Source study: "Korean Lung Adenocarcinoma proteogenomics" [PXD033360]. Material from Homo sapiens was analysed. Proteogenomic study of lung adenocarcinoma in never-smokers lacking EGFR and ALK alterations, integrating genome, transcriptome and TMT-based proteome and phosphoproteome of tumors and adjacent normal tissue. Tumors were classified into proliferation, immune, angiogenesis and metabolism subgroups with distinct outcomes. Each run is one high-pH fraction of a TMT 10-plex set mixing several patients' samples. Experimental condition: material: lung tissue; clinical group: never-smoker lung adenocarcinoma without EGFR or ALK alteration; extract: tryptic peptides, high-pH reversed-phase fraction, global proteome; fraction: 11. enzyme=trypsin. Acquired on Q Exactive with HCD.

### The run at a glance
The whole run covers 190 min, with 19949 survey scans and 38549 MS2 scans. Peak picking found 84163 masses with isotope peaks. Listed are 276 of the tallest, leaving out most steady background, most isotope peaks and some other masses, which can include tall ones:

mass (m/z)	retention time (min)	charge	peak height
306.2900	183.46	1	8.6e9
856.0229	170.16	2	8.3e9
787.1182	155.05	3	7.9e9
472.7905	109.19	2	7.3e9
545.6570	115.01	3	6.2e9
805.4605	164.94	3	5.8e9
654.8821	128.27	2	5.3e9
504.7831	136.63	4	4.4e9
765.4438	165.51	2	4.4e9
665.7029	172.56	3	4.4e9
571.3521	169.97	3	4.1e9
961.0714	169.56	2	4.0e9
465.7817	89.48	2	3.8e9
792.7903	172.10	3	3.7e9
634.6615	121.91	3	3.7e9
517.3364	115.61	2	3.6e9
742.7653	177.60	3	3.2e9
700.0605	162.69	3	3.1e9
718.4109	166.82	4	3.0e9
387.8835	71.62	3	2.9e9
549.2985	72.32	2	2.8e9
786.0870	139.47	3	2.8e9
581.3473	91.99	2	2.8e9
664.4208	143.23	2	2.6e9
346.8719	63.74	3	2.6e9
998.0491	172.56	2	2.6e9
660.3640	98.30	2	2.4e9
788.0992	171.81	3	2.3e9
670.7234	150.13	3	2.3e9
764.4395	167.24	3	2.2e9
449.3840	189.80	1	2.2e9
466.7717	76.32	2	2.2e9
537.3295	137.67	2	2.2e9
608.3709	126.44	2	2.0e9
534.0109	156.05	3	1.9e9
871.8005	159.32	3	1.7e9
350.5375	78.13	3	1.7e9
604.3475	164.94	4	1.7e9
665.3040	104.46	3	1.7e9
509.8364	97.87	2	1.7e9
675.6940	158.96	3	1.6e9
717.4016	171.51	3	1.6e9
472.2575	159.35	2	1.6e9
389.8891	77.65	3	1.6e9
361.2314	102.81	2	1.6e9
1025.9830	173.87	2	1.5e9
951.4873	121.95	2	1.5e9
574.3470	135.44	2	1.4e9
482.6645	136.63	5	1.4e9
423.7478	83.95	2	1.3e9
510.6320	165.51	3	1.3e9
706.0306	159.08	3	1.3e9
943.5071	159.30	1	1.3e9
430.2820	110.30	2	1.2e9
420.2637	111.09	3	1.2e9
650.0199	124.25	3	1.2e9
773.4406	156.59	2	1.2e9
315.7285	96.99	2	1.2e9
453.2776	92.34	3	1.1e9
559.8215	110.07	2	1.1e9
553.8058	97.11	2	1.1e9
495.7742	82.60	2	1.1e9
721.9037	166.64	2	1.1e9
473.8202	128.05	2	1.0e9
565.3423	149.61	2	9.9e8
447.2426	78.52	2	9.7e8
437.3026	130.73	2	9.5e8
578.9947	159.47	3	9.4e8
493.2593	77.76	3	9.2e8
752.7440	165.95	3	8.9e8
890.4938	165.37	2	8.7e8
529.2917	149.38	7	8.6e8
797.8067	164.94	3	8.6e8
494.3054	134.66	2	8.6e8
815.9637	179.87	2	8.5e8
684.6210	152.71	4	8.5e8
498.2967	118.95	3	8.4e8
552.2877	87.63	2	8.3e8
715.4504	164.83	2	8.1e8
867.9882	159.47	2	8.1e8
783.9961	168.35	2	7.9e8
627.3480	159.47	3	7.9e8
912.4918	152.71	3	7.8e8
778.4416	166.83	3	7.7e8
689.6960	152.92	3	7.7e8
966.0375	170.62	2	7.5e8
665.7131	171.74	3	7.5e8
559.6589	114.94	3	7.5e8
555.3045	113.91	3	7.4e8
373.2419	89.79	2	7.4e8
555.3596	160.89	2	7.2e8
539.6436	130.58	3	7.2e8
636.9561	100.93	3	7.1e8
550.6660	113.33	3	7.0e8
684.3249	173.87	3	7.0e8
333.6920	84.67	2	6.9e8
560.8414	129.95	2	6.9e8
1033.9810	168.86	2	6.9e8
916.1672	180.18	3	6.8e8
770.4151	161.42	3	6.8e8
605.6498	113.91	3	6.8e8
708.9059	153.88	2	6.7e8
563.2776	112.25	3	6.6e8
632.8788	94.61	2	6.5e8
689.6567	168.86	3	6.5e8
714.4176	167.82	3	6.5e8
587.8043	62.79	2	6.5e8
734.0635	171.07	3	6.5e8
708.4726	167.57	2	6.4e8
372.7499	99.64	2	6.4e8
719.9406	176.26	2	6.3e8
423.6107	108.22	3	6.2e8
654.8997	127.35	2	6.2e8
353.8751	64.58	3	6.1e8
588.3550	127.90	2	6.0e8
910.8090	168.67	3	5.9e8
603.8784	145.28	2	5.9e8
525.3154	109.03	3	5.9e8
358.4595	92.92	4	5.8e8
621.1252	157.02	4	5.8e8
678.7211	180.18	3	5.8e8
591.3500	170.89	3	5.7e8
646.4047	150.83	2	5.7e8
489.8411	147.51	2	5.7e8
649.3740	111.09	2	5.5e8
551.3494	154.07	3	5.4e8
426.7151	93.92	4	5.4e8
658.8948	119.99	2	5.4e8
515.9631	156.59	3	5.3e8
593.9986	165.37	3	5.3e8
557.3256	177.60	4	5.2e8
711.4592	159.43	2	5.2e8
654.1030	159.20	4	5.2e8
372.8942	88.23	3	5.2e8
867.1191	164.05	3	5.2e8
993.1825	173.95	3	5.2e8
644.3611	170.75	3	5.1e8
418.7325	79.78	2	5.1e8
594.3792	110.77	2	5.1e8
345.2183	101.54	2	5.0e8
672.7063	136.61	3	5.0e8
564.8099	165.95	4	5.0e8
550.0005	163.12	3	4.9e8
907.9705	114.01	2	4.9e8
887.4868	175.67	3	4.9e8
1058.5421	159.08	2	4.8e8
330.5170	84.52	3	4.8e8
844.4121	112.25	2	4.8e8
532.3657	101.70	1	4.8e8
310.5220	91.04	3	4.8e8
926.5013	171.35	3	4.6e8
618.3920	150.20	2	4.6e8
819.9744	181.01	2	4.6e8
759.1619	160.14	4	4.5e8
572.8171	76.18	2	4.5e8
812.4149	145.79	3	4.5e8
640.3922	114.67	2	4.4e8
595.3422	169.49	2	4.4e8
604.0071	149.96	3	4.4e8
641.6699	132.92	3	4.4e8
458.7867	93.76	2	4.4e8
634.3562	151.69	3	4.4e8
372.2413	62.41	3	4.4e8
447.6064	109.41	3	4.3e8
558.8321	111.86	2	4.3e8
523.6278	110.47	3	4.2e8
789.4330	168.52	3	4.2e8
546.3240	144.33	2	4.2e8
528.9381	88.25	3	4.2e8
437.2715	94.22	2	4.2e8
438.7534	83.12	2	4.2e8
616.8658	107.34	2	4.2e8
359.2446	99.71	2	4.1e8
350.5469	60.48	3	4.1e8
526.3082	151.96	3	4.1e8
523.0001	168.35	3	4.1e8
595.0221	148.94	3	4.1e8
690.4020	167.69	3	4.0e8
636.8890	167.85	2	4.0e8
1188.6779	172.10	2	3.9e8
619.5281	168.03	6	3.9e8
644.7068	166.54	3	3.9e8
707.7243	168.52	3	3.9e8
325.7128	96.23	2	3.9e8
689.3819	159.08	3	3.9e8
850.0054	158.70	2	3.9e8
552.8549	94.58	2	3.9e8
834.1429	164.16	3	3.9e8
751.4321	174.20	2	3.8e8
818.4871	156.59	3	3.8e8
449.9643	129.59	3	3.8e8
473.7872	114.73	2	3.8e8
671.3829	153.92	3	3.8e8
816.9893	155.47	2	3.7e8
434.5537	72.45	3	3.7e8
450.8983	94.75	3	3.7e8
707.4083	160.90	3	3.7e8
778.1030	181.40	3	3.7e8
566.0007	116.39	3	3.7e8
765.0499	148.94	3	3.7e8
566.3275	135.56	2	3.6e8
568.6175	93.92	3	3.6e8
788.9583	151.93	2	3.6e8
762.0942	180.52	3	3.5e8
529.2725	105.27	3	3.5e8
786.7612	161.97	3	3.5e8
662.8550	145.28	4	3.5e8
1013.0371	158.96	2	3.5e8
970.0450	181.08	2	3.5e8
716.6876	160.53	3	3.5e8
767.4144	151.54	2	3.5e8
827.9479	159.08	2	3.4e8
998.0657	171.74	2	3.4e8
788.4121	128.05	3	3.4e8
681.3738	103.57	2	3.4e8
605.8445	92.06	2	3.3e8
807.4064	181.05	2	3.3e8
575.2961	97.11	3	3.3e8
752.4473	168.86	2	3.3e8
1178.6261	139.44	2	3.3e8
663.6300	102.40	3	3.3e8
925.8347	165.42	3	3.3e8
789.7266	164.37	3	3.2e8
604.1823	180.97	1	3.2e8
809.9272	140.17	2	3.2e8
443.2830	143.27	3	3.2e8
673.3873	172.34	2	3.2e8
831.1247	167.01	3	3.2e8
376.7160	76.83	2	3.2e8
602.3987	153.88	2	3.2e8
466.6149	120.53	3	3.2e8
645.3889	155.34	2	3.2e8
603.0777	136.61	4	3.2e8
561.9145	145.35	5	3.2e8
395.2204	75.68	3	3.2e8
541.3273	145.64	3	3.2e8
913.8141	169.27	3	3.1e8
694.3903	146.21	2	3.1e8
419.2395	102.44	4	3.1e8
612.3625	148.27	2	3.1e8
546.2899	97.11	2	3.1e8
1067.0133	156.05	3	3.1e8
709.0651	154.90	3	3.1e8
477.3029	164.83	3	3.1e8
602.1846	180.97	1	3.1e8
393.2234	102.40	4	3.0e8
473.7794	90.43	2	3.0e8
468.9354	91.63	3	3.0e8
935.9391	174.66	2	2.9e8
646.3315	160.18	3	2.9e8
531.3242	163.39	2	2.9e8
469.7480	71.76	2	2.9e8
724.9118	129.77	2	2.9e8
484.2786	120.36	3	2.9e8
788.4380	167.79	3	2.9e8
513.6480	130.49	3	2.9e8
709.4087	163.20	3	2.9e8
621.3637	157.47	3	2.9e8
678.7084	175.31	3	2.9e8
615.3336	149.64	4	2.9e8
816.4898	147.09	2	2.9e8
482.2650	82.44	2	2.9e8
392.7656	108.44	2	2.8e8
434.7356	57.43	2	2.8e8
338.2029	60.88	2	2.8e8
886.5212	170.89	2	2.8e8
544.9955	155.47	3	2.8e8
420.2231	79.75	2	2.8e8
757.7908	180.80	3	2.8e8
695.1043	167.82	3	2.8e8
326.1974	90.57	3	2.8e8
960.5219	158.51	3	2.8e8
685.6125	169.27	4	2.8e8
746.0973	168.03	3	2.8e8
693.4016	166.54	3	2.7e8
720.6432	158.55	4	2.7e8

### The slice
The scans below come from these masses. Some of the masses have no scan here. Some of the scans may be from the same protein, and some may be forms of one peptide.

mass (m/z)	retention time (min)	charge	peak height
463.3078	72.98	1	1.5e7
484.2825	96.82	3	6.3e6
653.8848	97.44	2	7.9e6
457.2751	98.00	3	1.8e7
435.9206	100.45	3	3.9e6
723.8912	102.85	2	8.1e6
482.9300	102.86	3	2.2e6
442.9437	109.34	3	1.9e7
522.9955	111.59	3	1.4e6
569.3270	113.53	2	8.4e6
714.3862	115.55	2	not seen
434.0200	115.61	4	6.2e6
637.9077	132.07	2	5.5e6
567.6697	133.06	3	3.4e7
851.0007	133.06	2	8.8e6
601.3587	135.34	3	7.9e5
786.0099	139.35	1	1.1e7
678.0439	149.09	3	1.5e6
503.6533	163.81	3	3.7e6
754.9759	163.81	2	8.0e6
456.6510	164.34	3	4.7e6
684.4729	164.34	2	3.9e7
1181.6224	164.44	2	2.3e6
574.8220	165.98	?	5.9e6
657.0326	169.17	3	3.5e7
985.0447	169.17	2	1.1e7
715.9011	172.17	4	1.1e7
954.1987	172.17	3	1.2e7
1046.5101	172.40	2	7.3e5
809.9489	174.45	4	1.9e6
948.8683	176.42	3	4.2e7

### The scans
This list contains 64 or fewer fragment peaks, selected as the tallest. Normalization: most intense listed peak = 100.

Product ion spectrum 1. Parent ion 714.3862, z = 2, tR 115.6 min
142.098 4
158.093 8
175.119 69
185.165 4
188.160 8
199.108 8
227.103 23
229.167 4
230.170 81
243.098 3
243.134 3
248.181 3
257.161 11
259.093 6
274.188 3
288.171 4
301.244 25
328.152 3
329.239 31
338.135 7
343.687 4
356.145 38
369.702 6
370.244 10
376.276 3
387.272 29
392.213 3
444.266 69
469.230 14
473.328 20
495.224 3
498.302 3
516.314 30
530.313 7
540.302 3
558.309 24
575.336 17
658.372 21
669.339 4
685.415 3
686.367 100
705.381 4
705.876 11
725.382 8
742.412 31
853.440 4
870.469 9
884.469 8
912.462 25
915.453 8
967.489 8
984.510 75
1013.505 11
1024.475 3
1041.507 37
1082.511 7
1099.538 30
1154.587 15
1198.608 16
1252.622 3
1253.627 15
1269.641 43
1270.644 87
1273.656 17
Assigned peaks: 175.119 is y1 +R; 274.188 is y2 +V; 387.272 is y3 +L; 516.314 is y4 +E; 742.412 is y6 +PE; 870.469 is y7 +Q; 984.510 is y8 +N; 1099.538 is y9 +D; 329.239 is b1 +[TMT6plex]-V; 444.266 is b2 +D; 558.309 is b3 +N; 686.367 is b4 +Q; 912.462 is b6 +PE; 1041.507 is b7 +E; 1154.587 is b8 +L; 158.093 is y1-NH3; 257.161 is y2-NH3; 370.244 is y3-NH3; 498.302 is y4-H2O; 725.382 is y6-NH3; 853.440 is y7-NH3; 967.489 is y8-NH3; 1082.511 is y9-NH3; 540.302 is b3-H2O; 669.339 is b4-NH3; 1024.475 is b7-NH3; 301.244 is a1; 530.313 is a3; 658.372 is a4; 884.469 is a6; 1013.505 is a7; 705.381 is p-H2O++; 705.876 is p-NH3++; 199.108 is internal PE-CO; 227.103 is internal PE; 243.134 is internal EL; 259.093 is internal EE; 338.135 is internal PEE-H2O; 356.145 is internal PEE; 469.230 is internal PEEL; 230.170 is tag ion
Candidate: [TMT6plex]-VDNQPEELVR
Estimated confidence: 99%
Close rivals: n/a
Source protein: Synaptotagmin-like protein 2 (SYTL2, Q9HCH5)

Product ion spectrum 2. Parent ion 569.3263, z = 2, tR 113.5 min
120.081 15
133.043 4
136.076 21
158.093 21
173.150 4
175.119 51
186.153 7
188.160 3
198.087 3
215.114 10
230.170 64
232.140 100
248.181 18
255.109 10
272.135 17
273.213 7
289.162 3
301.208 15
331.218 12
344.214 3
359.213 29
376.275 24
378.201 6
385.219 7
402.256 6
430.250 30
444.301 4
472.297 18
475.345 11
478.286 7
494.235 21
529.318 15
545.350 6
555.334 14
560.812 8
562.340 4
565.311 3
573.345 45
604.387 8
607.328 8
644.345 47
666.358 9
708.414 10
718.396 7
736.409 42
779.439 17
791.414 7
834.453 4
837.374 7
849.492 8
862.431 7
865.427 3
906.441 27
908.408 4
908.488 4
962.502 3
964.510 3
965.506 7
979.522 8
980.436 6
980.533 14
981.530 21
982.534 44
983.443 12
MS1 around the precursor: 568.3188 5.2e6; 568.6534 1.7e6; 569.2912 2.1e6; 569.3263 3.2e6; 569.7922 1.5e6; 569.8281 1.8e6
Assigned peaks: 175.119 is y1 +R; 289.162 is y2 +N; 565.311 is y4 +YI; 666.358 is y5 +T; 779.439 is y6 +I; 359.213 is b1 +[TMT6plex]-E; 472.297 is b2 +I; 573.345 is b3 +T; 736.409 is b4 +Y; 849.492 is b5 +I; 158.093 is y1-NH3; 272.135 is y2-NH3; 385.219 is y3-NH3; 555.334 is b3-H2O; 718.396 is b4-H2O; 331.218 is a1; 444.301 is a2; 545.350 is a3; 708.414 is a4; 560.812 is p-NH3++; 378.201 is internal ITY; 136.076 is Imm-Y; 230.170 is tag ion
Candidate: [TMT6plex]-EITYINR
Estimated confidence: 99%
Close rivals: n/a
Source protein: Secreted frizzled-related protein 2 (SFRP2, Q96HF1)

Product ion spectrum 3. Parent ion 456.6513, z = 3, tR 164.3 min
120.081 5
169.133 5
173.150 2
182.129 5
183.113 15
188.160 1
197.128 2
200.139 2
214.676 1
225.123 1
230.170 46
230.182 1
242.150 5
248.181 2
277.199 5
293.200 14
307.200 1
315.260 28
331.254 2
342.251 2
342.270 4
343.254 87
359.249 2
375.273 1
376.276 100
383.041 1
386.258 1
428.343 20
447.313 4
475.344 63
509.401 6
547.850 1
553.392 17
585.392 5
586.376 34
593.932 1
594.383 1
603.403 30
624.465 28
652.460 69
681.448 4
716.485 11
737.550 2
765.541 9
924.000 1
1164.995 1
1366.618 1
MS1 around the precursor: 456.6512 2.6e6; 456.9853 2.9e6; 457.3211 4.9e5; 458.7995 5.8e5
Assigned peaks: 376.276 is y1 +K[TMT6plex]; 475.344 is y2 +V; 603.403 is y3 +Q; 716.485 is y4 +L; 343.254 is b1 +[TMT6plex]-L; 553.392 is b3 +IP; 652.460 is b4 +V; 765.541 is b5 +L; 359.249 is y1-NH3; 585.392 is y3-H2O; 586.376 is y3-NH3; 315.260 is a1; 428.343 is a2; 624.465 is a4; 737.550 is a5; 169.133 is internal PV-CO; 197.128 is internal PV; 242.150 is internal LQ; 230.170 is tag ion
Candidate: [TMT6plex]-LIPVLQVK[TMT6plex]
Estimated confidence: 99%
Close rivals: n/a
Source protein: KN motif and ankyrin repeat domain-containing protein 2 (KANK2, Q63ZY3)

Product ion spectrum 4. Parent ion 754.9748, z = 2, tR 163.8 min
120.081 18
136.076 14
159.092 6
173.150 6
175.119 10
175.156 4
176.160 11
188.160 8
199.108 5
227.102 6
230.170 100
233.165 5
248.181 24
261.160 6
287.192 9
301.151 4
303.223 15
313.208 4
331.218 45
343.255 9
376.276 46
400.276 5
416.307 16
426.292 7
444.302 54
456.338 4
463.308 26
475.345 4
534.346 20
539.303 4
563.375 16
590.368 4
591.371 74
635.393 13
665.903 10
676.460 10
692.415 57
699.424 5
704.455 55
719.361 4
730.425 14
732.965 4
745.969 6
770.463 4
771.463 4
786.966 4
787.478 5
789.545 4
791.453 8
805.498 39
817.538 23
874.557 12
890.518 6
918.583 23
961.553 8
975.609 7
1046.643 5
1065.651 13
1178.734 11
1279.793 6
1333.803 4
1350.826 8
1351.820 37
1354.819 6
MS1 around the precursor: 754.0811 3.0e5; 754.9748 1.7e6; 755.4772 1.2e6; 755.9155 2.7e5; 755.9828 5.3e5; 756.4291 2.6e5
Assigned peaks: 376.276 is y1 +K[TMT6plex]; 463.308 is y2 +S; 534.346 is y3 +A; 635.393 is y4 +T; 692.415 is y5 +G; 805.498 is y6 +L; 918.583 is y7 +L; 1065.651 is y8 +F; 1178.734 is y9 +L; 331.218 is b1 +[TMT6plex]-T; 444.302 is b2 +L; 591.371 is b3 +F; 704.455 is b4 +L; 817.538 is b5 +L; 874.557 is b6 +G; 975.609 is b7 +T; 1046.643 is b8 +A; 426.292 is b2-H2O; 303.223 is a1; 416.307 is a2; 563.375 is a3; 676.460 is a4; 789.545 is a5; 745.969 is p-H2O++; 233.165 is internal LF-CO; 261.160 is internal LF; 120.081 is Imm-F; 230.170 is tag ion
Candidate: [TMT6plex]-TLFLLGTASK[TMT6plex]
Estimated confidence: 99%
Close rivals: n/a
Source protein: UDP-GlcNAc:betaGal beta-1,3-N-acetylglucosaminyltransferase 7 (B3GNT7, Q8NFL0)

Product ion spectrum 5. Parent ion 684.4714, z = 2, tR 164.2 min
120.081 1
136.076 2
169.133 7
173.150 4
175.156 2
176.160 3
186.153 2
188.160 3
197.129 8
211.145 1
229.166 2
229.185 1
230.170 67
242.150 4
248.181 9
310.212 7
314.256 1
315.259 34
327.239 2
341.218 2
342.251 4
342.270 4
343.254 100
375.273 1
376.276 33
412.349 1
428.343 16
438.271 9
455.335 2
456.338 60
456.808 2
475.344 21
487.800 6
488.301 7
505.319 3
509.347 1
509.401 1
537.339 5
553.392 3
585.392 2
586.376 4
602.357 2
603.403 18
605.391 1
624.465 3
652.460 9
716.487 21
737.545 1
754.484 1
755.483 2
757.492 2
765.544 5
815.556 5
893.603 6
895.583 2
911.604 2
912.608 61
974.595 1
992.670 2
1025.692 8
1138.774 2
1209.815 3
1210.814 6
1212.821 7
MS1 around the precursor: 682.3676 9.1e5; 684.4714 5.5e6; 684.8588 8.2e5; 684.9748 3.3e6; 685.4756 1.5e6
Same neutral mass as scan 3, in a different charge state and at about the same time. Shared peaks include that scan's b1, b3, b4, b5, y1, y2, y3 and y4.
Assigned peaks: 376.276 is y1 +K[TMT6plex]; 475.344 is y2 +V; 603.403 is y3 +Q; 716.487 is y4 +L; 815.556 is y5 +V; 912.608 is y6 +P; 456.808 is y6++; 1025.692 is y7 +I; 343.254 is b1 +[TMT6plex]-L; 456.338 is b2 +I; 553.392 is b3 +P; 652.460 is b4 +V; 765.544 is b5 +L; 893.603 is b6 +Q; 992.670 is b7 +V; 585.392 is y3-H2O; 586.376 is y3-NH3; 895.583 is y6-NH3; 315.259 is a1; 428.343 is a2; 624.465 is a4; 737.545 is a5; 169.133 is internal PV-CO; 197.129 is internal PV; 211.145 is internal IP; 242.150 is internal LQ; 310.212 is internal IPV; 341.218 is internal VLQ; 438.271 is internal PVLQ; 537.339 is internal PVLQV; 230.170 is tag ion
Candidate: [TMT6plex]-LIPVLQVK[TMT6plex]
Estimated confidence: 99%
Close rivals: n/a
Source protein: KN motif and ankyrin repeat domain-containing protein 2 (KANK2, Q63ZY3)

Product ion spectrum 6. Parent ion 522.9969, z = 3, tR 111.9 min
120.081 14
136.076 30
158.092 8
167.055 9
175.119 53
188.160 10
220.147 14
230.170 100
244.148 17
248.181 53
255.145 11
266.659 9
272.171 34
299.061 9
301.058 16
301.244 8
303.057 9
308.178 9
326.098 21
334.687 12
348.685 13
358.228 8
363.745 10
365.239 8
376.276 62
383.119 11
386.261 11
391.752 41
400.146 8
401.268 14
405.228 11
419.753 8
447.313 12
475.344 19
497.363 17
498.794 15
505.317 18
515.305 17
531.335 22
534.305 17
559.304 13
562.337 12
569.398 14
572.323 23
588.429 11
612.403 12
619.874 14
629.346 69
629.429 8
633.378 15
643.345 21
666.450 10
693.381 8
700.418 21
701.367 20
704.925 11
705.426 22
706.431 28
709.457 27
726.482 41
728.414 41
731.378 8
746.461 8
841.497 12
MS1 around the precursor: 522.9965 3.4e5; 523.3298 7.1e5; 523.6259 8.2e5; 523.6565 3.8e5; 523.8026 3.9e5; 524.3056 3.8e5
Assigned peaks: 175.119 is y1 +R; 629.429 is y3 +PK[TMT6plex]; 726.482 is y4 +P; 363.745 is y4++; 619.874 is y9++; 386.261 is b2 +[TMT6plex]-VG; 515.305 is b3 +E; 629.346 is b4 +N; 728.414 is b5 +V; 841.497 is b6 +L; 158.092 is y1-NH3; 612.403 is y3-NH3; 709.457 is y4-NH3; 301.244 is a1; 700.418 is a5; 230.170 is tag ion
Candidate: [TMT6plex]-VGENVLPPK[TMT6plex]R
Estimated confidence: 99%
Close rivals: n/a
Source protein: Protein PRRC2C (PRRC2C, Q9Y520)

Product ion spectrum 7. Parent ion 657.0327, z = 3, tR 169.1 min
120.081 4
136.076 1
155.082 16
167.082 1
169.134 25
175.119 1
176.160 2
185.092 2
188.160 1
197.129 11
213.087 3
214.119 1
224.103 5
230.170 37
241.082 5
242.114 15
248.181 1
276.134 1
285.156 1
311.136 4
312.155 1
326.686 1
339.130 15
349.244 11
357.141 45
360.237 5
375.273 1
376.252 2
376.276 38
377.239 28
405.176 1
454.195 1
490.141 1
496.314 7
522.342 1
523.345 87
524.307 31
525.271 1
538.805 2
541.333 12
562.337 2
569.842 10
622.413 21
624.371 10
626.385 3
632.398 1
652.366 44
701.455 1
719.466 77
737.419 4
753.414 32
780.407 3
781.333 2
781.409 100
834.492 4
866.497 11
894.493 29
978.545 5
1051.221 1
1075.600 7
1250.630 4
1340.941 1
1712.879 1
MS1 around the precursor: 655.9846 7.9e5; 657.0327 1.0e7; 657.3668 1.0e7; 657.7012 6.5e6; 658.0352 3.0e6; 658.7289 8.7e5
Assigned peaks: 376.276 is y1 +K[TMT6plex]; 523.345 is y2 +F; 622.413 is y3 +V; 719.466 is y4 +P; 360.237 is y4++; 834.492 is y5 +D; 978.545 is y7 +GS; 1075.600 is y8 +P; 377.239 is b1 +[TMT6plex]-F; 524.307 is b2 +F; 652.366 is b3 +Q; 781.409 is b4 +E; 894.493 is b5 +L; 1250.630 is b9; 701.455 is y4-H2O; 349.244 is a1; 496.314 is a2; 624.371 is a3; 753.414 is a4; 866.497 is a5; 155.082 is internal PG; 169.134 is internal PV-CO; 185.092 is internal DP-CO; 197.129 is internal PV; 213.087 is internal DP; 224.103 is internal PGS-H2O; 242.114 is internal PGS; 276.134 is internal FQ; 312.155 is internal DPV; 357.141 is internal PGSD; 405.176 is internal FQE; 454.195 is internal PGSDP; 120.081 is Imm-F; 230.170 is tag ion
Candidate: [TMT6plex]-FFQELPGSDPVFK[TMT6plex]
Estimated confidence: 99%
Close rivals: n/a
Source protein: Pyridoxal-dependent decarboxylase domain-containing protein 1 (PDXDC1, Q6P996) (or a close relative)

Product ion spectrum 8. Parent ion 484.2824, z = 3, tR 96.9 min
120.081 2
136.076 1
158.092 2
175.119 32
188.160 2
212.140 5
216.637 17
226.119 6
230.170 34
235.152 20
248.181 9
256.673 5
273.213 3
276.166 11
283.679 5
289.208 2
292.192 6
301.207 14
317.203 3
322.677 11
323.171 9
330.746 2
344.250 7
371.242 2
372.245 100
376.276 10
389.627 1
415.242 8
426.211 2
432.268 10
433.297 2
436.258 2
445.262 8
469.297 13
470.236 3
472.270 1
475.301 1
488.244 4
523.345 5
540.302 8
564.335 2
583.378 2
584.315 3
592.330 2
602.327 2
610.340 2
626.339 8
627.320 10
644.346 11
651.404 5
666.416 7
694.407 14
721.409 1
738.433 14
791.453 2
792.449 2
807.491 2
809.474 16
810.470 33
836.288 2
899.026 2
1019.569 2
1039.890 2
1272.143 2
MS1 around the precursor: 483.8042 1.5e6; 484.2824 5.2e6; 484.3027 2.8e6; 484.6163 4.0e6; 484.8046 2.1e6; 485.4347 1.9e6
Assigned peaks: 175.119 is y1 +R; 432.268 is y3 +TR; 216.637 is y3++; 644.346 is y5 +PD; 322.677 is y5++; 540.302 is y9++; 301.207 is b1 +[TMT6plex]-A; 372.245 is b2 +A; 469.297 is b3 +P; 694.407 is b5 +PQ; 807.491 is b6 +I; 1019.569 is b8 +PD; 158.092 is y1-NH3; 415.242 is y3-NH3; 626.339 is y5-H2O; 627.320 is y5-NH3; 273.213 is a1; 344.250 is a2; 666.416 is a5; 226.119 is internal PQ; 323.171 is internal PPQ; 436.258 is internal PPQI; 470.236 is internal PDTR; 230.170 is tag ion
Candidate: [TMT6plex]-AAPPQIPDTRR
Estimated confidence: 99%
Close rivals: n/a
Source protein: Chromatin modification-related protein MEAF6 (MEAF6, Q9HAF1)

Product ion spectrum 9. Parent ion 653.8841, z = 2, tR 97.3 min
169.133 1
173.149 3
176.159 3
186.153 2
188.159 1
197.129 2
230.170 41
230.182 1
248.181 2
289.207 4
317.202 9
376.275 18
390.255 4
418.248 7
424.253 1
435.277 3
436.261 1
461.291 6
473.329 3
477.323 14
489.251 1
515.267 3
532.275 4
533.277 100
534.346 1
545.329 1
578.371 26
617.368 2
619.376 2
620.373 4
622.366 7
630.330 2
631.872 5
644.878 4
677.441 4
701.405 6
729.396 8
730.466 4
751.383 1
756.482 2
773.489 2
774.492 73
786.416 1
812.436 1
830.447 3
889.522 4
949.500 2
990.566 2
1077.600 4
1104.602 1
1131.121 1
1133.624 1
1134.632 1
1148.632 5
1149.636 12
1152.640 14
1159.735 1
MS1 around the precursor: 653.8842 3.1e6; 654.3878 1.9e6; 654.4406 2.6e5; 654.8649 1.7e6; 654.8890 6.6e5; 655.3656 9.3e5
Assigned peaks: 376.275 is y1 +K[TMT6plex]; 477.323 is y2 +T; 578.371 is y3 +T; 677.441 is y4 +V; 774.492 is y5 +P; 889.522 is y6 +D; 990.566 is y7 +T; 317.202 is b1 +[TMT6plex]-S; 418.248 is b2 +T; 533.277 is b3 +D; 630.330 is b4 +P; 729.396 is b5 +V; 830.447 is b6 +T; 756.482 is y5-H2O; 436.261 is y6-H2O++; 515.267 is b3-H2O; 812.436 is b6-H2O; 289.207 is a1; 390.255 is a2; 701.405 is a5; 644.878 is p-H2O++; 169.133 is internal PV-CO; 197.129 is internal PV; 230.170 is tag ion
Candidate: [TMT6plex]-STDPVTTK[TMT6plex]
Estimated confidence: 99%
Close rivals: n/a
Source protein: Protein PRRC2C (PRRC2C, Q9Y520)

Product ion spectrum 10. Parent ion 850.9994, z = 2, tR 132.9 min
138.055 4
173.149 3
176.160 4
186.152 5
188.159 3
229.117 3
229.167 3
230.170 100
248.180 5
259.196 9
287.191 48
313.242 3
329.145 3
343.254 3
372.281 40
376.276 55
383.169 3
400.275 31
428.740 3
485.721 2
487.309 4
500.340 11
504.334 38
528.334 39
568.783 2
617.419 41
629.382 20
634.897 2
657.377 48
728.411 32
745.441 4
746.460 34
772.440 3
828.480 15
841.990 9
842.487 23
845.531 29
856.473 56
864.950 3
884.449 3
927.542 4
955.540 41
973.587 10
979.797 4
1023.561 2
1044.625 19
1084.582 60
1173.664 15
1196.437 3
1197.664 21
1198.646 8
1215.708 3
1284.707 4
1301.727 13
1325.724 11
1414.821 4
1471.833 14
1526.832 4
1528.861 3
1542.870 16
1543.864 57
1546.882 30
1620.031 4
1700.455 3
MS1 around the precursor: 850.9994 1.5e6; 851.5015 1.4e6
Assigned peaks: 376.276 is y1 +K[TMT6plex]; 504.334 is y2 +Q; 617.419 is y3 +L; 746.460 is y4 +E; 845.531 is y5 +V; 973.587 is y6 +Q; 1044.625 is y7 +A; 1173.664 is y8 +E; 1301.727 is y9 +Q; 1414.821 is y10 +I; 287.191 is b1 +[TMT6plex]-G; 400.275 is b2 +I; 528.334 is b3 +Q; 657.377 is b4 +E; 728.411 is b5 +A; 856.473 is b6 +Q; 955.540 is b7 +V; 1084.582 is b8 +E; 1197.664 is b9 +L; 1325.724 is b10 +Q; 487.309 is y2-NH3; 1284.707 is y9-NH3; 259.196 is a1; 372.281 is a2; 500.340 is a3; 629.382 is a4; 828.480 is a6; 927.542 is a7; 841.990 is p-H2O++; 842.487 is p-NH3++; 229.117 is internal VE; 329.145 is internal QEA; 230.170 is tag ion
Candidate: [TMT6plex]-GIQEAQVELQK[TMT6plex]
Estimated confidence: 99%
Close rivals: n/a
Source protein: Pyridoxal-dependent decarboxylase domain-containing protein 1 (PDXDC1, Q6P996)

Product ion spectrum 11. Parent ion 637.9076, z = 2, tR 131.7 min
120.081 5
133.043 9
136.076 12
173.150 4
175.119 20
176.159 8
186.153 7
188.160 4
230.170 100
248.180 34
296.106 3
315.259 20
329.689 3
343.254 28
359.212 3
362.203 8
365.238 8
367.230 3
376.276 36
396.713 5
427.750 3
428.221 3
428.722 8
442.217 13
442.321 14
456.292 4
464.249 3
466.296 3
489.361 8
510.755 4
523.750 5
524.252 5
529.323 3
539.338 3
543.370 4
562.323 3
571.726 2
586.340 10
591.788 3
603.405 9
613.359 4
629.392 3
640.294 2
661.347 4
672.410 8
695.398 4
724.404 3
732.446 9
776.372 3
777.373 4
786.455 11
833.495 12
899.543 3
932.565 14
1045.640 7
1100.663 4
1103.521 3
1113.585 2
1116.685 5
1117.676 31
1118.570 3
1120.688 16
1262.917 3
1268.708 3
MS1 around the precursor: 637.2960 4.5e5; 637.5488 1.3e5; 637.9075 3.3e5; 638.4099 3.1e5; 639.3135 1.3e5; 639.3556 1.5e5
Assigned peaks: 376.276 is y1 +K[TMT6plex]; 489.361 is y2 +L; 603.405 is y3 +N; 732.446 is y4 +E; 833.495 is y5 +T; 932.565 is y6 +V; 343.254 is b1 +[TMT6plex]-L; 442.321 is b2 +V; 543.370 is b3 +T; 672.410 is b4 +E; 786.455 is b5 +N; 899.543 is b6 +L; 315.259 is a1; 629.392 is p-NH3++; 230.170 is tag ion
Candidate: [TMT6plex]-LVTENLK[TMT6plex]
Estimated confidence: 99%
Close rivals: n/a
Source protein: Anoctamin-10 (ANO10, Q9NW15)

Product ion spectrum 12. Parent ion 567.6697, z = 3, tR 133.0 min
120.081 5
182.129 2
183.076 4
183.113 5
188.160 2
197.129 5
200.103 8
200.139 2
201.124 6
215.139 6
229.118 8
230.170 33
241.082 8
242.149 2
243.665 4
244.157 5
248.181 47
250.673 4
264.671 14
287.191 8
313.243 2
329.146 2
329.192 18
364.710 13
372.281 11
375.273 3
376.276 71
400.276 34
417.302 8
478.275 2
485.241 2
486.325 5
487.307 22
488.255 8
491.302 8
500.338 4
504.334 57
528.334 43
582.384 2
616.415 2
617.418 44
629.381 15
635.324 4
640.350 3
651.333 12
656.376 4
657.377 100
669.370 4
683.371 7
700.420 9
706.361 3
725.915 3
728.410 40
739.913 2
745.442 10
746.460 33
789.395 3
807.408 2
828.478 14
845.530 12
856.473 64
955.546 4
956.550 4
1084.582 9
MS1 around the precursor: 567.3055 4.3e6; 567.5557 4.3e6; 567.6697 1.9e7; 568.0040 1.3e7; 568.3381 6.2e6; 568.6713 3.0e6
Same neutral mass as scan 10, in a different charge state and at about the same time. Recurring here: scan 10's b6, b7, b8, y1, y2, y3, y4 and y5.
Assigned peaks: 376.276 is y1 +K[TMT6plex]; 504.334 is y2 +Q; 617.418 is y3 +L; 746.460 is y4 +E; 845.530 is y5 +V; 287.191 is b1 +[TMT6plex]-G; 400.276 is b2 +I; 528.334 is b3 +Q; 657.377 is b4 +E; 728.410 is b5 +A; 856.473 is b6 +Q; 955.546 is b7 +V; 1084.582 is b8 +E; 486.325 is y2-H2O; 244.157 is y2-NH3++; 640.350 is b4-NH3; 372.281 is a2; 500.338 is a3; 629.381 is a4; 700.420 is a5; 828.478 is a6; 200.103 is internal AQ; 201.124 is internal VE-CO; 229.118 is internal VE; 242.149 is internal IQ; 329.146 is internal QEA; 230.170 is tag ion; 956.550 is b7 M+1
Candidate: [TMT6plex]-GIQEAQVELQK[TMT6plex]
Estimated confidence: 99%
Close rivals: n/a
Source protein: Pyridoxal-dependent decarboxylase domain-containing protein 1 (PDXDC1, Q6P996)

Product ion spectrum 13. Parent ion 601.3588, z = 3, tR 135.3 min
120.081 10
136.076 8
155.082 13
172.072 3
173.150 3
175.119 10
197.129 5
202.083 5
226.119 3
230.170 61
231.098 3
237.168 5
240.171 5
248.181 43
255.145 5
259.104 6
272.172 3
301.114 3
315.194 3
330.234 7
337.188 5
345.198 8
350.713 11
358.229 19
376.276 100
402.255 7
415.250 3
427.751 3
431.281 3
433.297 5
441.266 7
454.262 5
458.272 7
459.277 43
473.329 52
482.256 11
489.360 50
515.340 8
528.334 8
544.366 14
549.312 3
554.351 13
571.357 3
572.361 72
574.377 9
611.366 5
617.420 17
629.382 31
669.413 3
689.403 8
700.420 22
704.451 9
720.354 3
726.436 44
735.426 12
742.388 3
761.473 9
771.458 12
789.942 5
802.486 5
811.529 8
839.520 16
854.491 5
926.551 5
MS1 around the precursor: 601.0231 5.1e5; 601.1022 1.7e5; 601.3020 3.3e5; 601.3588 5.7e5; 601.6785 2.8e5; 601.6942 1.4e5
Assigned peaks: 376.276 is y1 +K[TMT6plex]; 489.360 is y2 +I; 617.420 is y3 +Q; 704.451 is y4 +S; 761.473 is y5 +G; 358.229 is b1 +[TMT6plex]-Q; 459.277 is b2 +T; 572.361 is b3 +L; 669.413 is b4 +P; 726.436 is b5 +G; 839.520 is b6 +L; 926.551 is b7 +S; 441.266 is b2-H2O; 554.351 is b3-H2O; 330.234 is a1; 431.281 is a2; 544.366 is a3; 811.529 is a6; 155.082 is internal PG; 172.072 is internal NG; 202.083 is internal SN; 259.104 is internal SNG; 230.170 is tag ion
Candidate: [TMT6plex]-QTLPGLSNGSQIK[TMT6plex] via the M+1 peak
Estimated confidence: 99%
Close rivals: n/a
Source protein: Synaptotagmin-like protein 2 (SYTL2, Q9HCH5)

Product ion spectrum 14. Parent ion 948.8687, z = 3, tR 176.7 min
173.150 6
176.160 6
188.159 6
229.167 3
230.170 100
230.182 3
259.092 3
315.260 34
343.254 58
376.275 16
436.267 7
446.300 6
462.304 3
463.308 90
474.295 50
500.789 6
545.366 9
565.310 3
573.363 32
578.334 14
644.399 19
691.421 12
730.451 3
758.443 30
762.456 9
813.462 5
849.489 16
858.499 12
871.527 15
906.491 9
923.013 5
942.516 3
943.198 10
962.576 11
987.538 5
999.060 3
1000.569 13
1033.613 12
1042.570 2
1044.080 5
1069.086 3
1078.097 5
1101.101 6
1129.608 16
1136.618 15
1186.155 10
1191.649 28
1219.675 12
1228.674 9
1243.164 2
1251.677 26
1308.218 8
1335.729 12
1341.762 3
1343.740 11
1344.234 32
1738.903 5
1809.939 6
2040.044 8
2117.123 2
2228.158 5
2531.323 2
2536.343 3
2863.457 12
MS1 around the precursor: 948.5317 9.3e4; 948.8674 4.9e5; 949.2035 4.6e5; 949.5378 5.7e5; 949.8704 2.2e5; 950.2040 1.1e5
Assigned peaks: 376.275 is y1 +K[TMT6plex]; 463.308 is y2 +S; 578.334 is y3 +D; 691.421 is y4 +L; 762.456 is y5 +A; 849.489 is y6 +S; 962.576 is y7 +L; 1033.613 is y8 +A; 1219.675 is y10 +GE; 858.499 is y14++; 923.013 is y15++ +E; 987.538 is y16++ +E; 1044.080 is y17++ +I; 1101.101 is y18++ +N; 1136.618 is y19++ +A; 1186.155 is y20++ +V; 1251.677 is y21++ +M; 343.254 is b1 +[TMT6plex]-I; 474.295 is b2 +M; 573.363 is b3 +V; 644.399 is b4 +A; 758.443 is b5 +N; 871.527 is b6 +I; 1000.569 is b7 +E; 1129.608 is b8 +E; 1228.674 is b9 +V; 1341.762 is b10 +L; 813.462 is b12++ +QR; 906.491 is b14++ +GE; 1191.649 is b20++; 1243.164 is y21-NH3++; 1069.086 is b18-NH3++; 315.260 is a1; 446.300 is a2; 545.366 is a3; 730.451 is a5; 943.198 is p-NH3+++; 259.092 is internal EE; 230.170 is tag ion
Candidate: [TMT6plex]-IMVANIEEVLQRGEALSALDSK[TMT6plex]
Estimated confidence: 99%
Close rivals: n/a
Source protein: Vesicle-trafficking protein SEC22b (SEC22B, O75396)

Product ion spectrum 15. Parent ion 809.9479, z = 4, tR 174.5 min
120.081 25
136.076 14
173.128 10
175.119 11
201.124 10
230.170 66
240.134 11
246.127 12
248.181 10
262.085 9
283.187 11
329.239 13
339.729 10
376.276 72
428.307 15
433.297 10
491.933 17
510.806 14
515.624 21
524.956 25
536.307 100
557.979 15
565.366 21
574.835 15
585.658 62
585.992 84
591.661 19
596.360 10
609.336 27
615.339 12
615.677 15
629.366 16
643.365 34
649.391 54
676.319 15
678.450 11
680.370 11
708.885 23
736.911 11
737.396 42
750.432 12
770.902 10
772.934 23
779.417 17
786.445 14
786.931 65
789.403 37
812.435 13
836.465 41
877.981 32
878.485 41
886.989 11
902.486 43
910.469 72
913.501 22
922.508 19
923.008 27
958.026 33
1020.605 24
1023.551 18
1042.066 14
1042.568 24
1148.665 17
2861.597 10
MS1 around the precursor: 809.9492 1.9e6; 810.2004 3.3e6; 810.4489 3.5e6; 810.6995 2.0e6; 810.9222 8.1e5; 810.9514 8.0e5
Assigned peaks: 376.276 is y1 +K[TMT6plex]; 536.307 is y2 +C[Carbamidomethyl]; 649.391 is y3 +L; 910.469 is y5 +TC[Carbamidomethyl]; 1023.551 is y6 +I; 329.239 is b1 +[TMT6plex]-V; 428.307 is b2 +V; 565.366 is b3 +H; 283.187 is b3++; 678.450 is b4 +L; 339.729 is b4++; 1020.605 is b7 +LND; 510.806 is b7++; 1148.665 is b8 +Q; 574.835 is b8++; 643.365 is b9++ +H; 708.885 is b10++ +M; 737.396 is b11++ +G; 491.933 is b11+++; 786.931 is b12++ +V; 524.956 is b12+++; 836.465 is b13++ +V; 557.979 is b13+++; 886.989 is b14++ +T; 591.661 is b14+++; 922.508 is b15++ +A; 615.339 is b15+++; 958.026 is b16++ +A; 877.981 is b14-H2O++; 913.501 is b15-H2O++; 1042.066 is b18-H2O++; 1042.568 is b18-NH3++; 173.128 is internal VT-CO; 201.124 is internal VT; 262.085 is internal TC[Carbamidomethyl]; 230.170 is tag ion; 615.677 is b15+++ M+1; 878.485 is b14-H2O++ M+1; 923.008 is b15++ M+1
Candidate: [TMT6plex]-VVHLLNDQHMGVVTAAVSLITC[Carbamidomethyl]LC[Carbamidomethyl]K[TMT6plex]
Estimated confidence: 99%
Close rivals: n/a
Source protein: AP-2 complex subunit alpha-1 (AP2A1, O95782)

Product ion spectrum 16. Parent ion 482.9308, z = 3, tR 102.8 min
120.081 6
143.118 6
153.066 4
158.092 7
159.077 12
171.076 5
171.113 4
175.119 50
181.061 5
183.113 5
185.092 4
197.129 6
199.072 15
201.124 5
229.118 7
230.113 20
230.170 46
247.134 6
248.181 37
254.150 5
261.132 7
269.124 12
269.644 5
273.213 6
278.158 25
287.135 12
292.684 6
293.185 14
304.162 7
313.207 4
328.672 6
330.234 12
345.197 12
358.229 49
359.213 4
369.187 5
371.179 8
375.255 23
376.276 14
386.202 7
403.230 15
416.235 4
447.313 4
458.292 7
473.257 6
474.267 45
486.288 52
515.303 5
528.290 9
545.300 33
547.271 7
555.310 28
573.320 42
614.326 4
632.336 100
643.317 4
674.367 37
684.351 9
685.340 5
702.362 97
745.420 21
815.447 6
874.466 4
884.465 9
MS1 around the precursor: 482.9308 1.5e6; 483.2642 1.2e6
Assigned peaks: 175.119 is y1 +R; 304.162 is y2 +E; 403.230 is y3 +V; 474.267 is y4 +A; 545.300 is y5 +A; 632.336 is y6 +S; 745.420 is y7 +I; 874.466 is y8 +E; 358.229 is b1 +[TMT6plex]-Q; 486.288 is b2 +Q; 573.320 is b3 +S; 702.362 is b4 +E; 815.447 is b5 +I; 158.092 is y1-NH3; 287.135 is y2-NH3; 386.202 is y3-NH3; 614.326 is y6-H2O; 555.310 is b3-H2O; 684.351 is b4-H2O; 685.340 is b4-NH3; 884.465 is b6-H2O; 330.234 is a1; 458.292 is a2; 674.367 is a4; 143.118 is internal AV-CO; 159.077 is internal SA; 171.113 is internal AV; 183.113 is internal IS-H2O; 201.124 is internal IS; 229.118 is internal VE; 230.113 is internal SAA; 230.170 is tag ion
Candidate: [TMT6plex]-QQSEISAAVER
Estimated confidence: 99%
Close rivals: n/a
Source protein: Protein PRRC2C (PRRC2C, Q9Y520)

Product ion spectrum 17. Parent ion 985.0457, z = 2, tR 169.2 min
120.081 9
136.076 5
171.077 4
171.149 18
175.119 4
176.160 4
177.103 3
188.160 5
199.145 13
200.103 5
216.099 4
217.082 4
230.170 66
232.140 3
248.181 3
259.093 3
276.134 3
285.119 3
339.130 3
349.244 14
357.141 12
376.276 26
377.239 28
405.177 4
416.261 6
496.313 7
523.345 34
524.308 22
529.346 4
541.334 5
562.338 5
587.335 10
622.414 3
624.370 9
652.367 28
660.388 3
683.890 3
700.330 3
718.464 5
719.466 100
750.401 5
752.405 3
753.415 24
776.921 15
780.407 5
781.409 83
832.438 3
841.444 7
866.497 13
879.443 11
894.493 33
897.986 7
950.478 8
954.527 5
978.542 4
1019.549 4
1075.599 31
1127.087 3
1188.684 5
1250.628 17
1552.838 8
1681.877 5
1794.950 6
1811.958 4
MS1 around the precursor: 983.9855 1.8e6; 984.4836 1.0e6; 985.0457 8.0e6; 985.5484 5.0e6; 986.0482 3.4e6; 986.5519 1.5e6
The same neutral mass as scan 7, at another charge and at about the same time. Recurring here: scan 7's b5, b9, y1, y2, y3, y4, y7 and y8.
Assigned peaks: 376.276 is y1 +K[TMT6plex]; 523.345 is y2 +F; 622.414 is y3 +V; 719.466 is y4 +P; 978.542 is y7 +GSD; 1075.599 is y8 +P; 1188.684 is y9 +L; 377.239 is b1 +[TMT6plex]-F; 524.308 is b2 +F; 652.367 is b3 +Q; 781.409 is b4 +E; 894.493 is b5 +L; 1250.628 is b9; 349.244 is a1; 496.313 is a2; 624.370 is a3; 753.415 is a4; 866.497 is a5; 276.134 is internal FQ; 357.141 is internal PGSD; 405.177 is internal FQE; 120.081 is Imm-F; 230.170 is tag ion
Candidate: [TMT6plex]-FFQELPGSDPVFK[TMT6plex]
Estimated confidence: 99%
Close rivals: n/a
Source protein: Pyridoxal-dependent decarboxylase domain-containing protein 1 (PDXDC1, Q6P996) (or a close relative)

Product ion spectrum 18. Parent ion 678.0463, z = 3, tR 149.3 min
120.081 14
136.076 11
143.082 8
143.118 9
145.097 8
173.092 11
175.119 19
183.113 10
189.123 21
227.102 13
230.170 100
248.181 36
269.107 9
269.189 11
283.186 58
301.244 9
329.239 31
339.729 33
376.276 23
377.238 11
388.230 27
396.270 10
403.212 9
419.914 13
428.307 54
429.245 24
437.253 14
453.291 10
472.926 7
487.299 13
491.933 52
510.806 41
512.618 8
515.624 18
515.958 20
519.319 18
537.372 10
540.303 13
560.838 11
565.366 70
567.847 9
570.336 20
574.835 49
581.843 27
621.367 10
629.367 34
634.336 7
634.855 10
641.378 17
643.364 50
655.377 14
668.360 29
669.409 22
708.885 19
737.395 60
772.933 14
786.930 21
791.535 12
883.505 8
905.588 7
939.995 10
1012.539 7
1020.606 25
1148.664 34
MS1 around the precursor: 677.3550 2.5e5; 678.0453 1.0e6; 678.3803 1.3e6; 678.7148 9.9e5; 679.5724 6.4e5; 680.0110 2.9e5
Compared with scan 15, this peptide measures about 1204.65 Da lighter. Shared peaks include that scan's b7, b7++, b8, b8++, b9++, b10++, b11++ and b12++.
Assigned peaks: 189.123 is y2 +AV; 329.239 is b1 +[TMT6plex]-V; 428.307 is b2 +V; 565.366 is b3 +H; 283.186 is b3++; 339.729 is b4++ +L; 791.535 is b5 +L; 396.270 is b5++; 453.291 is b6++ +N; 1020.606 is b7 +D; 510.806 is b7++; 1148.664 is b8 +Q; 574.835 is b8++; 643.364 is b9++ +H; 708.885 is b10++ +M; 737.395 is b11++ +G; 786.930 is b12++ +V; 634.855 is b9-NH3++; 301.244 is a1; 537.372 is a3; 143.082 is internal AA; 145.097 is internal TA-CO; 173.092 is internal TA; 269.107 is internal HM; 230.170 is tag ion
Candidate: [TMT6plex]-VVHLLNDQHMGVVTAAV
Estimated confidence: 99%
Close rivals: n/a
Source protein: AP-2 complex subunit alpha-1 (AP2A1, O95782)

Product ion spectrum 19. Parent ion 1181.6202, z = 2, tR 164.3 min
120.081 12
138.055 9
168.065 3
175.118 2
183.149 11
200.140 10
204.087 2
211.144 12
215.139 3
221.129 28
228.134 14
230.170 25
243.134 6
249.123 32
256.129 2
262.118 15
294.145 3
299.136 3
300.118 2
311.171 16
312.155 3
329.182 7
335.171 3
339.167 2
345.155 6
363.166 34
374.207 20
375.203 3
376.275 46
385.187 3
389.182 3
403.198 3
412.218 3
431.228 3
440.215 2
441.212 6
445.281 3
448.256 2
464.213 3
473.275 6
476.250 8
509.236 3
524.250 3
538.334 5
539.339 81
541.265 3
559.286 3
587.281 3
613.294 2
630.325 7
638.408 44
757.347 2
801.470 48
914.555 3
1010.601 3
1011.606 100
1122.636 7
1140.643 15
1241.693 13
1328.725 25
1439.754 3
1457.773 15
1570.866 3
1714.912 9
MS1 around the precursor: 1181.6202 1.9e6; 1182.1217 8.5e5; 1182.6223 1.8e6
Assigned peaks: 376.275 is y1 +K[TMT6plex]; 539.339 is y2 +Y; 638.408 is y3 +V; 801.470 is y4 +Y; 914.555 is y5 +I; 1011.606 is y6 +P; 1140.643 is y7 +E; 1241.693 is y8 +T; 1328.725 is y9 +S; 1457.773 is y10 +E; 1570.866 is y11 +L; 1714.912 is y13 +GS; 249.123 is b2 +TF; 363.166 is b3 +N; 476.250 is b4 +L; 1122.636 is y7-H2O; 1439.754 is y10-H2O; 345.155 is b3-H2O; 559.286 is b5-H2O; 630.325 is b6-H2O; 221.129 is a2; 335.171 is a3; 448.256 is a4; 183.149 is internal PI-CO; 200.140 is internal NL-CO; 211.144 is internal PI; 215.139 is internal LT; 228.134 is internal NL; 243.134 is internal LE; 262.118 is internal FN; 311.171 is internal NLT-H2O; 329.182 is internal NLT; 374.207 is internal PIY; 375.203 is internal FNL; 473.275 is internal PIYV; 120.081 is Imm-F; 230.170 is tag ion
Candidate: TFNLTAGSLESTEPIYVYK[TMT6plex]
Estimated confidence: 99%
Close rivals: n/a
Source protein: Pyridoxal-dependent decarboxylase domain-containing protein 1 (PDXDC1, Q6P996)

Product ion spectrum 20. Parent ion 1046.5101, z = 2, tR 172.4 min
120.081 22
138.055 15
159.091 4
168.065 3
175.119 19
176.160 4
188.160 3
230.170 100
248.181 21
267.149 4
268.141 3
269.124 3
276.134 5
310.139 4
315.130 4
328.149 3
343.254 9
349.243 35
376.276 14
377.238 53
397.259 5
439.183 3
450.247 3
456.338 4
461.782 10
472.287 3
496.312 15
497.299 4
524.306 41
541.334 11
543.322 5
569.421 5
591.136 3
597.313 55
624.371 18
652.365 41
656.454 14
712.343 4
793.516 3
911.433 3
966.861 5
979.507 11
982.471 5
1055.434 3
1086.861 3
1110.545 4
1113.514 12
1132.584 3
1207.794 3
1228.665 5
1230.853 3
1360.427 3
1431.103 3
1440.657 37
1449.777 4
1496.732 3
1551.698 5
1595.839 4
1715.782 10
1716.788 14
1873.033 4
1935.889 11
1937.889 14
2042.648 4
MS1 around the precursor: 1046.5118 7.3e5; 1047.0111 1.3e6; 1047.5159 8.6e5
Assigned peaks: 175.119 is y1 +R; 450.247 is y3 +FQ; 597.313 is y4 +F; 712.343 is y5 +D; 911.433 is y7 +AQ; 982.471 is y8 +A; 1113.514 is y9 +M; 1440.657 is y12 +PTE; 1715.782 is y14 +FQ; 377.238 is b1 +[TMT6plex]-F; 524.306 is b2 +F; 652.365 is b3 +Q; 979.507 is b6 +PTE; 1110.545 is b7 +M; 1551.698 is y13-NH3; 349.243 is a1; 496.312 is a2; 624.371 is a3; 276.134 is internal FQ; 310.139 is internal PTE-H2O; 315.130 is internal AQD; 328.149 is internal PTE; 120.081 is Imm-F; 230.170 is tag ion; 1716.788 is y14 M+1
Candidate: [TMT6plex]-FFQPTEMAAQDFFQR
Estimated confidence: 99%
Close rivals: n/a
Source protein: AP-2 complex subunit alpha-1 (AP2A1, O95782)

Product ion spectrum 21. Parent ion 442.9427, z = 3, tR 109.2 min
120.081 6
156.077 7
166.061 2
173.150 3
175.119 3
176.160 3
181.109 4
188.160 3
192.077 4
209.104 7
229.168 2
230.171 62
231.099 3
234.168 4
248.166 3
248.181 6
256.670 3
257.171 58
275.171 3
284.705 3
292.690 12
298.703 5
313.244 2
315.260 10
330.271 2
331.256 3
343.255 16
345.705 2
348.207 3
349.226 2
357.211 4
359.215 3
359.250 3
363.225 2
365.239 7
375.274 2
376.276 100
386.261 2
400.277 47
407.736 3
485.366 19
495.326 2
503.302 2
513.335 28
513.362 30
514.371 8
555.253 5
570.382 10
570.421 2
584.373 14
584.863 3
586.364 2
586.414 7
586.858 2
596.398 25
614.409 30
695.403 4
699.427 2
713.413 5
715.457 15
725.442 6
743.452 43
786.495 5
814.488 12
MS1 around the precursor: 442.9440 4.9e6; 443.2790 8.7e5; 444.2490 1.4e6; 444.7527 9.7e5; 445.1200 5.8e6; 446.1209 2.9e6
Assigned peaks: 376.276 is y1 +K[TMT6plex]; 513.335 is y2 +H; 257.171 is y2++; 584.373 is y3 +A; 292.690 is y3++; 713.413 is y4 +E; 357.211 is y4++; 407.736 is y5++ +T; 343.255 is b1 +[TMT6plex]-L; 400.277 is b2 +G; 513.362 is b3 +L; 614.409 is b4 +T; 743.452 is b5 +E; 814.488 is b6 +A; 359.250 is y1-NH3; 495.326 is y2-H2O; 695.403 is y4-H2O; 348.207 is y4-H2O++; 596.398 is b4-H2O; 725.442 is b5-H2O; 315.260 is a1; 485.366 is a3; 586.414 is a4; 715.457 is a5; 786.495 is a6; 181.109 is internal AH-CO; 209.104 is internal AH; 231.099 is internal TE; 230.171 is tag ion
Candidate: [TMT6plex]-LGLTEAHK[TMT6plex]
Estimated confidence: 99%
Close rivals: n/a
Source protein: Phostensin (PPP1R18, Q6NYC8)

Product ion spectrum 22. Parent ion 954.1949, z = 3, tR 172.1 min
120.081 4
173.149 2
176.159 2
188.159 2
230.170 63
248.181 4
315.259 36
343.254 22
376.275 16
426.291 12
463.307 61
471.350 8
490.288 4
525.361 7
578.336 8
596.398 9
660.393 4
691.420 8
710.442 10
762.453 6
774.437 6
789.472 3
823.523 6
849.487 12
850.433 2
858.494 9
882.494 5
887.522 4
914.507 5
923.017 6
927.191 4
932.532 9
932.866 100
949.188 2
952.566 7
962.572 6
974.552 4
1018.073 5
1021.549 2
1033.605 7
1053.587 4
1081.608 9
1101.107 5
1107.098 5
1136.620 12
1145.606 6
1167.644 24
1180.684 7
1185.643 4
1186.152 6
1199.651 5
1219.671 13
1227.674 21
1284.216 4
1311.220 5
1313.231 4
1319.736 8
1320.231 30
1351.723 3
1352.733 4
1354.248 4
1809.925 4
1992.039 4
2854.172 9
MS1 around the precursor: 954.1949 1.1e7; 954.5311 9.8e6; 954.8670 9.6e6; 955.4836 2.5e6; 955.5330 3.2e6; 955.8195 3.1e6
Relative to scan 14, this peptide measures about 15.98 Da heavier. Recurring here: that scan's y7, y8, y10, y14++, y15++, y18++, y19++ and y20++. Shifted by that mass, divided by the ion's charge: that scan's b4 to 660.393, b5 to 774.437, b6 to 887.522, b8 to 1145.606, b20++ to 1199.651.
Assigned peaks: 376.275 is y1 +K[TMT6plex]; 463.307 is y2 +S; 578.336 is y3 +D; 691.420 is y4 +L; 762.453 is y5 +A; 849.487 is y6 +S; 962.572 is y7 +L; 1033.605 is y8 +A; 1219.671 is y10 +GE; 858.494 is y14++; 923.017 is y15++ +E; 1101.107 is y18++ +NIE; 1136.620 is y19++ +A; 1186.152 is y20++ +V; 343.254 is b1 +[TMT6plex]-I; 490.288 is b2 +M[Oxidation]; 660.393 is b4 +VA; 774.437 is b5 +N; 887.522 is b6 +I; 1145.606 is b8 +EE; 1199.651 is b20++; 426.291 is b2-CH4SO; 525.361 is b3-CH4SO; 596.398 is b4-CH4SO; 710.442 is b5-CH4SO; 823.523 is b6-CH4SO; 952.566 is b7-CH4SO; 1081.608 is b8-CH4SO; 1180.684 is b9-CH4SO; 315.259 is a1; 932.866 is p-CH4SO+++; 230.170 is tag ion
Candidate: [TMT6plex]-IM[Oxidation]VANIEEVLQRGEALSALDSK[TMT6plex]
Estimated confidence: 90%
Close rivals: n/a
Source protein: Vesicle-trafficking protein SEC22b (SEC22B, O75396)

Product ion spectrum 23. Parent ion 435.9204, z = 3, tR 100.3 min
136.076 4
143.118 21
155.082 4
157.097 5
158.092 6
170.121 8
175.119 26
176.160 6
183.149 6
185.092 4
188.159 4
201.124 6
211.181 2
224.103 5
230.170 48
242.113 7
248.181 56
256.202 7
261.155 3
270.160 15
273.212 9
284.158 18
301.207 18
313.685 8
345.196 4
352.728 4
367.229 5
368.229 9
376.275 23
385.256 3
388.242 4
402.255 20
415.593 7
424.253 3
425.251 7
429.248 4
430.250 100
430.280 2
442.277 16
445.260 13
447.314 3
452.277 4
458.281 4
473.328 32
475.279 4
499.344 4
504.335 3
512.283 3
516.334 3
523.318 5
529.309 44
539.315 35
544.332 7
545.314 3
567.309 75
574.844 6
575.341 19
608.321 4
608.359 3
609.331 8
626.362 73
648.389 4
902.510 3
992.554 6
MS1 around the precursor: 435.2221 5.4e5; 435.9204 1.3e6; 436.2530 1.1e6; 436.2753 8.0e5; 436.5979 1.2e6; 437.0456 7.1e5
Assigned peaks: 175.119 is y1 +R; 385.256 is y3 +PL; 442.277 is y4 +G; 529.309 is y5 +S; 626.362 is y6 +P; 313.685 is y6++; 301.207 is b1 +[TMT6plex]-A; 430.250 is b2 +E; 567.309 is b3 +H; 284.158 is b3++; 158.092 is y1-NH3; 368.229 is y3-NH3; 425.251 is y4-NH3; 512.283 is y5-NH3; 609.331 is y6-NH3; 273.212 is a1; 402.255 is a2; 539.315 is a3; 155.082 is internal GP; 157.097 is internal PS-CO; 185.092 is internal PS; 224.103 is internal PSG-H2O; 242.113 is internal PSG; 230.170 is tag ion
Candidate: [TMT6plex]-AEHIPSGPLR
Estimated confidence: 99%
Close rivals: n/a
Source protein: Protein PRRC2C (PRRC2C, Q9Y520)

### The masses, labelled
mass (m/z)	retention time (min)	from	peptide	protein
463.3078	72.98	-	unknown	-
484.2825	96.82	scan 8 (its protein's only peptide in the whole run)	[TMT6plex]-AAPPQIPDTRR	MEAF6 (rests on one peptide)
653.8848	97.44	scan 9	[TMT6plex]-STDPVTTK[TMT6plex]	PRRC2C
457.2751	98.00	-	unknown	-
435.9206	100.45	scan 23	[TMT6plex]-AEHIPSGPLR	PRRC2C
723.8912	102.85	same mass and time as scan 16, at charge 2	[TMT6plex]-QQSEISAAVER	PRRC2C
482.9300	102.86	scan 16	[TMT6plex]-QQSEISAAVER	PRRC2C
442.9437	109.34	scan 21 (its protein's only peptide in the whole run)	[TMT6plex]-LGLTEAHK[TMT6plex]	PPP1R18 (rests on one peptide)
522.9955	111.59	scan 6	[TMT6plex]-VGENVLPPK[TMT6plex]R	PRRC2C
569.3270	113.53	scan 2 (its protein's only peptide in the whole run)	[TMT6plex]-EITYINR	SFRP2 (rests on one peptide)
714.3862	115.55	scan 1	[TMT6plex]-VDNQPEELVR	SYTL2
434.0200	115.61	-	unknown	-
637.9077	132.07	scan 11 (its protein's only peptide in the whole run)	[TMT6plex]-LVTENLK[TMT6plex]	ANO10 (rests on one peptide)
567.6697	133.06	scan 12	[TMT6plex]-GIQEAQVELQK[TMT6plex]	PDXDC1
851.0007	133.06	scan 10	[TMT6plex]-GIQEAQVELQK[TMT6plex]	PDXDC1
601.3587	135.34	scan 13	[TMT6plex]-QTLPGLSNGSQIK[TMT6plex] via the M+1 peak	SYTL2
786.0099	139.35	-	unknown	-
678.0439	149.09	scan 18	[TMT6plex]-VVHLLNDQHMGVVTAAV	AP2A1
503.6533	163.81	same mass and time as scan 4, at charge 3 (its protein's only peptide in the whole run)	[TMT6plex]-TLFLLGTASK[TMT6plex]	B3GNT7 (rests on one peptide)
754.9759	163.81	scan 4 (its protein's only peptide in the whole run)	[TMT6plex]-TLFLLGTASK[TMT6plex]	B3GNT7 (rests on one peptide)
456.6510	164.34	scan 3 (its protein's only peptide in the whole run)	[TMT6plex]-LIPVLQVK[TMT6plex]	KANK2 (rests on one peptide)
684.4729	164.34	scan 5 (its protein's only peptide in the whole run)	[TMT6plex]-LIPVLQVK[TMT6plex]	KANK2 (rests on one peptide)
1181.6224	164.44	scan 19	TFNLTAGSLESTEPIYVYK[TMT6plex]	PDXDC1
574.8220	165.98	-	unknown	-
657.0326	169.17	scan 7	[TMT6plex]-FFQELPGSDPVFK[TMT6plex]	PDXDC1 (or a close relative)
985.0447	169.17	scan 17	[TMT6plex]-FFQELPGSDPVFK[TMT6plex]	PDXDC1 (or a close relative)
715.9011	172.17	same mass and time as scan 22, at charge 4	[TMT6plex]-IM[Oxidation]VANIEEVLQRGEALSALDSK[TMT6plex]	SEC22B
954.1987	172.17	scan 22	[TMT6plex]-IM[Oxidation]VANIEEVLQRGEALSALDSK[TMT6plex]	SEC22B
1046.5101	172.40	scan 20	[TMT6plex]-FFQPTEMAAQDFFQR	AP2A1
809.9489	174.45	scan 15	[TMT6plex]-VVHLLNDQHMGVVTAAVSLITC[Carbamidomethyl]LC[Carbamidomethyl]K[TMT6plex]	AP2A1
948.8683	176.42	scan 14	[TMT6plex]-IMVANIEEVLQRGEALSALDSK[TMT6plex]	SEC22B

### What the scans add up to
- Scans 1 and 13: 2 peptides of Synaptotagmin-like protein 2 (SYTL2, Q9HCH5). These scans cover residues 219-231 and 525-534 of its 934 residues.
- Scans 6, 9, 16 and 23: 4 peptides of Protein PRRC2C (PRRC2C, Q9Y520). These scans cover residues 451-461, 1228-1237, 1527-1536 and 2149-2156 of its 2896 residues.
- Scans 7, 10, 12, 17 and 19: 3 peptides of Pyridoxal-dependent decarboxylase domain-containing protein 1 (PDXDC1, Q6P996). These scans cover residues 394-406, 616-626 and 662-680 of its 788 residues. 1 of the peptides could also come from a close relative.
- Scans 15, 18 and 20: 3 peptides of AP-2 complex subunit alpha-1 (AP2A1, O95782). These scans cover residues 192-216 and 864-878 of its 977 residues.